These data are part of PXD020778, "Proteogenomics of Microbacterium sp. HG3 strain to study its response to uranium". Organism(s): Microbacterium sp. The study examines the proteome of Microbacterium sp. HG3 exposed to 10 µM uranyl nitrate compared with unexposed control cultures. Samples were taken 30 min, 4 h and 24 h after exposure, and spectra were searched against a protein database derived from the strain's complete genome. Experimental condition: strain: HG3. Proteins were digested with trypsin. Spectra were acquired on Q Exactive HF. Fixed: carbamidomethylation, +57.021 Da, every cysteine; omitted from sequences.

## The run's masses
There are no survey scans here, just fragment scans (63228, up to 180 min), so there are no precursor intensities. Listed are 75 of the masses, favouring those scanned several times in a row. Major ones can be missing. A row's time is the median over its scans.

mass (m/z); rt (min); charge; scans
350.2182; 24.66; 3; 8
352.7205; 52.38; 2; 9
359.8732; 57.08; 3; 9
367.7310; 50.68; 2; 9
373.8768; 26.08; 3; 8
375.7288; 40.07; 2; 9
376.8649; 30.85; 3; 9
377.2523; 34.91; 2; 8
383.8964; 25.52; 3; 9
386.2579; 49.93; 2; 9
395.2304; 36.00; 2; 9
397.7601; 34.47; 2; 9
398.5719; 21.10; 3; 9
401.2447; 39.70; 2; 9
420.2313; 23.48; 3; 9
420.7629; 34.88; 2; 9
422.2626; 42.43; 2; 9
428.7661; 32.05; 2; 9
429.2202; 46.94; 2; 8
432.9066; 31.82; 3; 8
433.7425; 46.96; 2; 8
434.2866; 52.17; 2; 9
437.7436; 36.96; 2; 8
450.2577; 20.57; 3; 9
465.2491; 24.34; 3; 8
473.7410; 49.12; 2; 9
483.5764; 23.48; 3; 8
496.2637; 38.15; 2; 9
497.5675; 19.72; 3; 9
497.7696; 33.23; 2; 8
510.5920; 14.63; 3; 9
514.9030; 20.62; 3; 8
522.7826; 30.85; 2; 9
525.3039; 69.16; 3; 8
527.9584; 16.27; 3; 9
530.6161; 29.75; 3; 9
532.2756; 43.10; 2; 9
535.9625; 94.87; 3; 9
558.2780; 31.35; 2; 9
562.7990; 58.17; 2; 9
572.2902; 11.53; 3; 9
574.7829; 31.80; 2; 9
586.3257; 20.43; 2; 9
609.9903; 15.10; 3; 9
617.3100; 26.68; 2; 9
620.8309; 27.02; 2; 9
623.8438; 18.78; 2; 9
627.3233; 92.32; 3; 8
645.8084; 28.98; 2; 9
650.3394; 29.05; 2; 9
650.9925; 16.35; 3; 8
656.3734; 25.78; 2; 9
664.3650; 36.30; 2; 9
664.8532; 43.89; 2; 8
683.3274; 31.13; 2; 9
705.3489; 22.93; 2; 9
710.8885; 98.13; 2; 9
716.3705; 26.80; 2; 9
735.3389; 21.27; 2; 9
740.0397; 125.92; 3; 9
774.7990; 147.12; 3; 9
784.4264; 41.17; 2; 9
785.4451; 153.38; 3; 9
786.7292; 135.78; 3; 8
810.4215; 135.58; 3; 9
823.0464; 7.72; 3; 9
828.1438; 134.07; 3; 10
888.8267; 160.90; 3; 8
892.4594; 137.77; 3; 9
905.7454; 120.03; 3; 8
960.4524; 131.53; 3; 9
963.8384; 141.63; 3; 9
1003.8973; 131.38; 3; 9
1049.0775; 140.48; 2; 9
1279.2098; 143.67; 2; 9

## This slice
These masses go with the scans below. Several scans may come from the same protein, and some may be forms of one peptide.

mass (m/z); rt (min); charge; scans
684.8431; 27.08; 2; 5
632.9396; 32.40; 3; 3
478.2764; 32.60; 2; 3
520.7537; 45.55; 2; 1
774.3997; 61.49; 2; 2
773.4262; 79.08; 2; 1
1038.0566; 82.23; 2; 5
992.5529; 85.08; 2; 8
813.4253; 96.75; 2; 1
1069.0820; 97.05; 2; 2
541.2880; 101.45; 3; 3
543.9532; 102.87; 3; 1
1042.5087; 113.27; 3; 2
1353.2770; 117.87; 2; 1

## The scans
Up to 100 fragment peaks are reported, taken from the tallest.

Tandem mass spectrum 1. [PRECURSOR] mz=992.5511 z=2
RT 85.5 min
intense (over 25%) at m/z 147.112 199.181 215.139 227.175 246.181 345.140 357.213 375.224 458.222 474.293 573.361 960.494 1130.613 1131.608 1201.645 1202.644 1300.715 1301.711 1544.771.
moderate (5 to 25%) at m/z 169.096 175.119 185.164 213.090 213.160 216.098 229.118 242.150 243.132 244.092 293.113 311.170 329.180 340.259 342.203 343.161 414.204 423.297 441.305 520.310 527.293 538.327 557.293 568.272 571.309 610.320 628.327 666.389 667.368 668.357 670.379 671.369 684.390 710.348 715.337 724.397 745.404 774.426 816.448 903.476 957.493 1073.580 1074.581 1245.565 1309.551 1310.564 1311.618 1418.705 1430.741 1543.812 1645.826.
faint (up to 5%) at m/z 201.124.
Candidate sequences: {"LILTNEVAGLGSAGDVVEVK": "99%"}
From: 50S ribosomal protein L9 (rplI, A0ACD4B6M7, Microbacterium maritypicum)
Labelled peaks: y1 = 147.112, a2 = 199.181, int(EV-CO) = 201.124, int(LT) = 215.139, int(TN) = 216.098, b2 = 227.175, int(EV) = 229.118, int(AGL) = 242.150, int(NE) = 244.092, y2 = 246.181, int(LTN-H2O) = 311.170, int(LTN) = 329.180, b3 = 340.259, int(NEV) = 343.161, int(TNE) = 345.140, y3-H2O = 357.213, y3 = 375.224, b4-H2O = 423.297, b4 = 441.305, int(LTNE) = 458.222, y4 = 474.293, b5-NH3 = 538.327, y12-NH3++ = 557.293, y5 = 573.361, b6-H2O = 666.389, b6-NH3 = 667.368, y6-H2O = 670.379, y6-NH3 = 671.369, b6 = 684.390, y7 = 745.404, y8 = 816.448, y9 = 903.476, y10 = 960.494, y11 = 1073.580, y12 = 1130.613, y13 = 1201.645, y13 iso1 = 1202.644, y14 = 1300.715, y14 iso1 = 1301.711, y16 = 1543.812

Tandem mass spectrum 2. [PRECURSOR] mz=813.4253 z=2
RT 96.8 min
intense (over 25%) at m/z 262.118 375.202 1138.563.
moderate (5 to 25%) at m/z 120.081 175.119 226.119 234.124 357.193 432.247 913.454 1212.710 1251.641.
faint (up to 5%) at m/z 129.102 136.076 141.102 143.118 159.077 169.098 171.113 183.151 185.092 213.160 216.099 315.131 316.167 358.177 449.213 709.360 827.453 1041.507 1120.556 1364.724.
Candidate sequences: {"NFLIPQGFATAW[Trp->Kynurenin]TR": "85%"}
From: 50S ribosomal protein L9 (rplI, A0ACD4B6M7, Microbacterium maritypicum)
Labelled peaks: imm(F) = 120.081, y1 = 175.119, int(PQ) = 226.119, a2 = 234.124, b2 = 262.118, b3-H2O = 357.193, b3-NH3 = 358.177, b3 = 375.202, y3-NH3 = 449.213, y6 = 709.360, y8 = 913.454, y9 = 1041.507, y10-H2O = 1120.556, y10 = 1138.563, y11 = 1251.641, y12 = 1364.724

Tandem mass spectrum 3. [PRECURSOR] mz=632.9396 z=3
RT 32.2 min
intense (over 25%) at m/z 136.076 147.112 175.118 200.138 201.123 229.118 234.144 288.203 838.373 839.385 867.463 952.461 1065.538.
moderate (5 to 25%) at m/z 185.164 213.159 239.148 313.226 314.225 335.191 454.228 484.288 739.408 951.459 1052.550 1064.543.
Candidate sequences: unidentified

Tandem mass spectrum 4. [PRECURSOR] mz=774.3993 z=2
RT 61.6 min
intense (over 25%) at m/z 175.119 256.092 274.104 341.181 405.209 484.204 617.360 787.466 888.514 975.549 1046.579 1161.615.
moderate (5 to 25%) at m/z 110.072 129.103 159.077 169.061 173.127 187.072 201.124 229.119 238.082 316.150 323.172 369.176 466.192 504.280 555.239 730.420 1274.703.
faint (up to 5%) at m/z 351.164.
Candidate sequences: {"EGSLDASTGLLVTER": "99%"}
Labelled peaks: a2 = 159.077, b2-H2O = 169.061, int(SL-CO) = 173.127, y1 = 175.119, b2 = 187.072, int(SL) = 201.124, int(LD) = 229.119, b3-H2O = 256.092, b3 = 274.104, int(SLD) = 316.150, b4-H2O = 369.176, y3 = 405.209, b5-H2O = 484.204, y4 = 504.280, b6-H2O = 555.239, y5 = 617.360, y7 = 787.466, y8 = 888.514, y9 = 975.549, y10 = 1046.579, y11 = 1161.615, y12 = 1274.703

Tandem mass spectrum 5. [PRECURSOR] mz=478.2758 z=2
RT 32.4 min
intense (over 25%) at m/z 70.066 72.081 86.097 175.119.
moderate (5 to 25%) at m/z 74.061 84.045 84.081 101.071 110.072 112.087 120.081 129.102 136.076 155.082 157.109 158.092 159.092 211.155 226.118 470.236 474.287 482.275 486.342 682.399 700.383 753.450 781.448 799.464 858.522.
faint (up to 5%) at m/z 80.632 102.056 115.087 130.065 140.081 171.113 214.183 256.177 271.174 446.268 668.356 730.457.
Candidate sequences: {"RVPEWLR": "98%"}
Labelled peaks: imm(P) = 70.066, imm(V) = 72.081, imm(E-H2O) = 84.045, imm(L/I) = 86.097, imm(E) = 102.056, imm(R-NH3) = 112.087, y1-H2O = 157.109, y1-NH3 = 158.092, imm(W) = 159.092, y1 = 175.119, b2 = 256.177, y2-NH3 = 271.174, y3 = 474.287, b4 = 482.275, b5 = 668.356, y5 = 700.383, a6 = 753.450, b6 = 781.448, y6 = 799.464

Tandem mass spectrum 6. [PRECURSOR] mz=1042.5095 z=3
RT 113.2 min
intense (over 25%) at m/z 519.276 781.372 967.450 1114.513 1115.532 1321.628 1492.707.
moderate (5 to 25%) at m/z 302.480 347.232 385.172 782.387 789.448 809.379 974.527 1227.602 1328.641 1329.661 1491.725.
Candidate sequences: {"EAPGTESLSHPGSTGIIYTLFWFDGDTVK": "90%"}
Labelled peaks: y3 = 347.232, int(PGTE) = 385.172, y5 = 519.276, y7 = 781.372, y8 = 967.450, y9 = 1114.513, y10 = 1227.602, y11 = 1328.641, y12 = 1491.725

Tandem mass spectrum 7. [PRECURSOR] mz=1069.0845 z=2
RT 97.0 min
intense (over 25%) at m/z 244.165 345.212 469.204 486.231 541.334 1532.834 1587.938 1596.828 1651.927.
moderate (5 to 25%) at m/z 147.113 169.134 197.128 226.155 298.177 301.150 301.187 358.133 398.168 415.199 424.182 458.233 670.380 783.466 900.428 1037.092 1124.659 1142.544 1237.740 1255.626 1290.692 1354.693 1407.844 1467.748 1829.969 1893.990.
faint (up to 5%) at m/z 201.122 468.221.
Candidate sequences: {"KGDNAPM[Oxidation]AVIELVLEPVTPK": "99%"}
From: Large ribosomal subunit protein bL17 (rplQ, A0A4Y4B5E9, Microbacterium maritypicum)
Labelled peaks: y1 = 147.113, int(PV-CO) = 169.134, int(PV) = 197.128, int(VT) = 201.122, y2-H2O = 226.155, y2 = 244.165, int(PVT) = 298.177, b3 = 301.150, y3 = 345.212, int(GDNA) = 358.133, b4-NH3 = 398.168, b4 = 415.199, a5 = 458.233, b5-H2O = 468.221, b5-NH3 = 469.204, b5 = 486.231, y5 = 541.334, y6 = 670.380, y7 = 783.466, b9 = 900.428, y10 = 1124.659, b11 = 1142.544, y11 = 1237.740, b12 = 1255.626, b13 = 1354.693, y13 = 1407.844, b15-CH4SO = 1532.834, y15-CH4SO = 1587.938, b15 = 1596.828, y15 = 1651.927, b18 = 1893.990

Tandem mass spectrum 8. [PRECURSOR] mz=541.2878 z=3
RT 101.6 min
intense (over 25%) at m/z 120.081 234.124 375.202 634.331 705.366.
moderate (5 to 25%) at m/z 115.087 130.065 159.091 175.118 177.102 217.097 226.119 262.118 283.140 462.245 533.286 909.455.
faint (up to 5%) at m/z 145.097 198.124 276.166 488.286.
Relative to scan 2, this peptide measures about 3.99 Da lighter. Recurring here: scan 2's b2, b3 and y1. Shifted by that mass: that scan's y6 to 705.366, y8 to 909.455.
Candidate sequences: {"NFLIPQGFATAWTR": "99%"}
From: 50S ribosomal protein L9 (rplI, A0ACD4B6M7, Microbacterium maritypicum)
Labelled peaks: imm(F) = 120.081, imm(W) = 159.091, y1 = 175.118, int(PQ-CO) = 198.124, int(PQ) = 226.119, a2 = 234.124, b2 = 262.118, y2 = 276.166, int(PQG) = 283.140, b3 = 375.202, y3 = 462.245, b4 = 488.286, y4 = 533.286, y5 = 634.331, y6 = 705.366, y8 = 909.455

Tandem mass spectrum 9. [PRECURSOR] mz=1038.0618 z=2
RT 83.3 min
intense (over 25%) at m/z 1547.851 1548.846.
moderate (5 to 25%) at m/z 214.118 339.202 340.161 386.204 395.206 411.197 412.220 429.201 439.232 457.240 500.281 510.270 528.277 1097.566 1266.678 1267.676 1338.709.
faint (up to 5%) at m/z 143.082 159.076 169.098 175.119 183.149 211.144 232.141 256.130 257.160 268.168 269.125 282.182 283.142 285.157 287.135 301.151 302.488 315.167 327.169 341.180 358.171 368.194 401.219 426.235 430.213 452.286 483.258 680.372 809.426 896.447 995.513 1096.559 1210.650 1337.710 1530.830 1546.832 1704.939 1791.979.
Candidate sequences: {"AAAASGVPIAGLTVSEATIYGR": "99%"}
Labelled peaks: b2 = 143.082, y1 = 175.119, b3 = 214.118, y2 = 232.141, a4 = 257.160, int(PIA) = 282.182, b4 = 285.157, int(AASG) = 287.135, int(AAAS) = 301.151, int(ASGV) = 315.167, int(PIAG) = 339.202, int(SGVP) = 341.180, y3 = 395.206, b6-H2O = 411.197, b6 = 429.201, int(PIAGL) = 452.286, a7 = 500.281, b7-H2O = 510.270, b7 = 528.277, y6 = 680.372, y7 = 809.426, y8 = 896.447, y9 = 995.513, y10 = 1096.559, y12 = 1266.678, y12 iso1 = 1267.676, y13 = 1337.710, y15-NH3 = 1530.830, y15 = 1547.851

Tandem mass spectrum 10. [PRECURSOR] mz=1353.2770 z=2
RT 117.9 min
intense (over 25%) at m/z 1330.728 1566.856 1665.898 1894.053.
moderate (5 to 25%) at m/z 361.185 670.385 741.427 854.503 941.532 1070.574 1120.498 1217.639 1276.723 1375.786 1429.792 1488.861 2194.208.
Candidate sequences: {"VLSVIGDKEVVHVLFSEIAPLVADR": "90%"}
From: Large ribosomal subunit protein bL17 (rplQ, A0A4Y4B5E9, Microbacterium maritypicum)
Labelled peaks: y3 = 361.185, y6 = 670.385, y7 = 741.427, y8 = 854.503, b9 = 941.532, y10 = 1070.574, y11 = 1217.639, b12 = 1276.723, y12 = 1330.728, b13 = 1375.786, y13 = 1429.792, b14 = 1488.861, y14 = 1566.856, y15 = 1665.898, y17 = 1894.053, y20 = 2194.208

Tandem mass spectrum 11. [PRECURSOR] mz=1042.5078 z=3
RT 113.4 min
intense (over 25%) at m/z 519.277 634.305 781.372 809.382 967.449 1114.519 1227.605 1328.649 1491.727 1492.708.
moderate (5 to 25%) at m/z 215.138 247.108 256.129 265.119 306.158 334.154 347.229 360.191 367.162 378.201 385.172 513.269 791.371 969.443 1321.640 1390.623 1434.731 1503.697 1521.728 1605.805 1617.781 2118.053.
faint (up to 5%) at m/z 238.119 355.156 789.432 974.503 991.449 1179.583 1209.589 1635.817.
The same precursor as scan 6 and at about the same time. Recurring here: that scan's y3, y5, y7, y8, y9, y10, y11 and y12.
Candidate sequences: {"EAPGTESLSHPGSTGIIYTLFWFDGDTVK": "90%"}
Labelled peaks: int(TL) = 215.138, int(PGT-H2O) = 238.119, int(YT-H2O) = 247.108, int(PGT) = 256.129, int(YT) = 265.119, int(FW-CO) = 306.158, int(FW) = 334.154, y3 = 347.229, b4 = 355.156, int(IYT-H2O) = 360.191, int(IYT) = 378.201, int(PGTE) = 385.172, int(PGSTGI) = 513.269, y5 = 519.277, y6 = 634.305, y7 = 781.372, y8 = 967.449, b10-H2O = 991.449, y9 = 1114.519, y10-H2O = 1209.589, y10 = 1227.605, y11 = 1328.649, b15-H2O = 1390.623, y12 = 1491.727, b16-H2O = 1503.697, b16 = 1521.728

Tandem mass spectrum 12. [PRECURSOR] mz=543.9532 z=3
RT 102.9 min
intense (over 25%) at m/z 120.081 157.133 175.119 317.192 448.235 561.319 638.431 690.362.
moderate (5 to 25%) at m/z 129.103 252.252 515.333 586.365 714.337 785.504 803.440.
Candidate sequences: {"TTGPDLELIELMAAR": "99%"}
Labelled peaks: y1 = 175.119, y3 = 317.192, y4 = 448.235, y5 = 561.319, y6 = 690.362, b7 = 714.337, y7 = 803.440

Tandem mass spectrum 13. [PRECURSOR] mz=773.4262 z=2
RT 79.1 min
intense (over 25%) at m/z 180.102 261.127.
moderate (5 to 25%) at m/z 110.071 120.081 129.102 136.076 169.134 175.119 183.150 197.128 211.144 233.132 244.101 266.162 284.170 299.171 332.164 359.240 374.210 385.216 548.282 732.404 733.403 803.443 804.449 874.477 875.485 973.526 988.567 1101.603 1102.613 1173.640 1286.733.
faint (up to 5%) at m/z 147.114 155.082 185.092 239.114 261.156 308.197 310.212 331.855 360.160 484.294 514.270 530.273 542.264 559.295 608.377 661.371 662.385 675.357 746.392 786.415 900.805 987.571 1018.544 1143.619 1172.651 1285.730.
Candidate sequences: {"LM[Oxidation]LANLAAALYTHK": "99%"}
From: Large ribosomal subunit protein bL17 (rplQ, A0A4Y4B5E9, Microbacterium maritypicum)
Labelled peaks: imm(H) = 110.071, y1-H2O = 129.102, imm(Y) = 136.076, y1 = 147.114, b2-CH4SO = 197.128, a2 = 233.132, b2 = 261.127, y2-H2O = 266.162, y2 = 284.170, int(LAN) = 299.171, b3-CH4SO = 310.212, int(M[Oxidation]LA) = 332.164, b3 = 374.210, y3 = 385.216, y4-H2O = 530.273, b5-NH3 = 542.264, y4 = 548.282, b5 = 559.295, b6-CH4SO = 608.377, y5 = 661.371, y6 = 732.404, y7-NH3 = 786.415, y7 = 803.443, y8 = 874.477, y9 = 987.571, y10 = 1101.603, b11-H2O = 1143.619, y11 = 1172.651, y12 = 1285.730

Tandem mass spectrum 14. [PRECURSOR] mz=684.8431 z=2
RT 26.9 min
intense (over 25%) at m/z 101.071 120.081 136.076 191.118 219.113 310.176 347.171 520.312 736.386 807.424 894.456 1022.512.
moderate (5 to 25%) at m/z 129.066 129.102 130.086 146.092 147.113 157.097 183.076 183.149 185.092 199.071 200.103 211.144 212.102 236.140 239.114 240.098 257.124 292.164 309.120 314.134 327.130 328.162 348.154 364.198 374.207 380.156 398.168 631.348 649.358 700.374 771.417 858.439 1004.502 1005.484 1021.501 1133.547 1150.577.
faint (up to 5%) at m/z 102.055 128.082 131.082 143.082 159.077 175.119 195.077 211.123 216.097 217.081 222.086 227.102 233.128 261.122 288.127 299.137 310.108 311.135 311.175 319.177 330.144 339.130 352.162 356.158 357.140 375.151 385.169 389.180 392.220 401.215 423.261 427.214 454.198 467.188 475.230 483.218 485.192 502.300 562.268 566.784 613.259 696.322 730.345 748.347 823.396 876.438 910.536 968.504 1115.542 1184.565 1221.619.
Candidate sequences: {"FAQQSASEPIYK": "99%"}
From: 50S ribosomal protein L22 (rplV, A0ACD4B4S6, Microbacterium maritypicum)
Labelled peaks: imm(Q) = 101.071, imm(E) = 102.055, imm(F) = 120.081, y1-H2O = 129.102, y1-NH3 = 130.086, int(SA-CO) = 131.082, imm(Y) = 136.076, y1 = 147.113, int(SA) = 159.077, int(PI-CO) = 183.149, a2 = 191.118, int(SE-H2O) = 199.071, int(AQ) = 200.103, int(PI) = 211.144, int(QS) = 216.097, int(SE) = 217.081, b2 = 219.113, int(EP) = 227.102, int(QQ) = 257.124, y2-H2O = 292.164, y2 = 310.176, int(SEP) = 314.134, a3 = 319.177, int(AQQ) = 328.162, b3-NH3 = 330.144, b3 = 347.171, int(PIY) = 374.207, int(SASE) = 375.151, int(ASEP) = 385.169, y3 = 423.261, b4 = 475.230, y4-H2O = 502.300, y4 = 520.312, y10-H2O++ = 566.784, y5-H2O = 631.348, y5 = 649.358, y6 = 736.386, y7 = 807.424, y8-H2O = 876.438, y8 = 894.456, y9-H2O = 1004.502, y9-NH3 = 1005.484, y9 = 1022.512, y10-NH3 = 1133.547, y10 = 1150.577, y11 = 1221.619

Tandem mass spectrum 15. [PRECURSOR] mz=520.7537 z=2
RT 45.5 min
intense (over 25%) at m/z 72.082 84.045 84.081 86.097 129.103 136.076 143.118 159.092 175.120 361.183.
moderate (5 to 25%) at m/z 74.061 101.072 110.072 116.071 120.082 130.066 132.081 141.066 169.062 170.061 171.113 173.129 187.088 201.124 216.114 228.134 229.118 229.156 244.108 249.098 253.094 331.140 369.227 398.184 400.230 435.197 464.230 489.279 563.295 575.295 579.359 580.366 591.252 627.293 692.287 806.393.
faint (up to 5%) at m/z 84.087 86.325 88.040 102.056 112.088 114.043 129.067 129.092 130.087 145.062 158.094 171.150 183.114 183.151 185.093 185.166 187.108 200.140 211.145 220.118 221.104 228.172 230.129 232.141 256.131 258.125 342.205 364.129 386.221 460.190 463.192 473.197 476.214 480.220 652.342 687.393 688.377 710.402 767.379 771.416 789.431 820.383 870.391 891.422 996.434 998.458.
Candidate sequences: {"GLGWYAAM[Oxidation]R": "98%"}
From: Membrane protein (NS220_01280, A0A147F141, Microbacterium testaceum)
Labelled peaks: imm(L/I) = 86.097, imm(R-NH3) = 112.088, imm(Y) = 136.076, a2 = 143.118, y1-NH3 = 158.094, imm(W) = 159.092, b2 = 171.113, y1 = 175.120, a3 = 200.140, b3 = 228.134, y4-CH4SO = 400.230, y4 = 464.230, y5-CH4SO = 563.295, y5 = 627.293, y7-CH4SO = 806.393, y7 = 870.391

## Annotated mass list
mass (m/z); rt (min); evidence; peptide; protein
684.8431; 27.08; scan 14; FAQQSASEPIYK; rplV
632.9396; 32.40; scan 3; unknown; -
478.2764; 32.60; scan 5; RVPEWLR; -
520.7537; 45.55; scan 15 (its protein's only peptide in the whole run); GLGWYAAM[Oxidation]R; Membrane protein (A0A147F141) (rests on one peptide)
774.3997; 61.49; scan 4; EGSLDASTGLLVTER; -
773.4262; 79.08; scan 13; LM[Oxidation]LANLAAALYTHK; rplQ
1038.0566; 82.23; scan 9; AAAASGVPIAGLTVSEATIYGR; -
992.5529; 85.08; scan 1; LILTNEVAGLGSAGDVVEVK; rplI
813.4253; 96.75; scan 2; NFLIPQGFATAW[Trp->Kynurenin]TR; rplI
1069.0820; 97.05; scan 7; KGDNAPM[Oxidation]AVIELVLEPVTPK; rplQ
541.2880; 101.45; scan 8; NFLIPQGFATAWTR; rplI
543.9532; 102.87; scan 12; TTGPDLELIELMAAR; -
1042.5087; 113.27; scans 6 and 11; EAPGTESLSHPGSTGIIYTLFWFDGDTVK; -
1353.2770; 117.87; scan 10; VLSVIGDKEVVHVLFSEIAPLVADR; rplQ

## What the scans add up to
- Scans 1, 2 and 8: 2 peptides of 50S ribosomal protein L9 (rplI, A0ACD4B6M7, Microbacterium maritypicum). These scans cover residues 4-23 and 29-42 of its 150 residues.
- Scans 7, 10 and 13: 3 peptides of Large ribosomal subunit protein bL17 (rplQ, A0A4Y4B5E9, Microbacterium maritypicum). These scans cover residues 19-32, 66-90 and 104-123 of its 186 residues.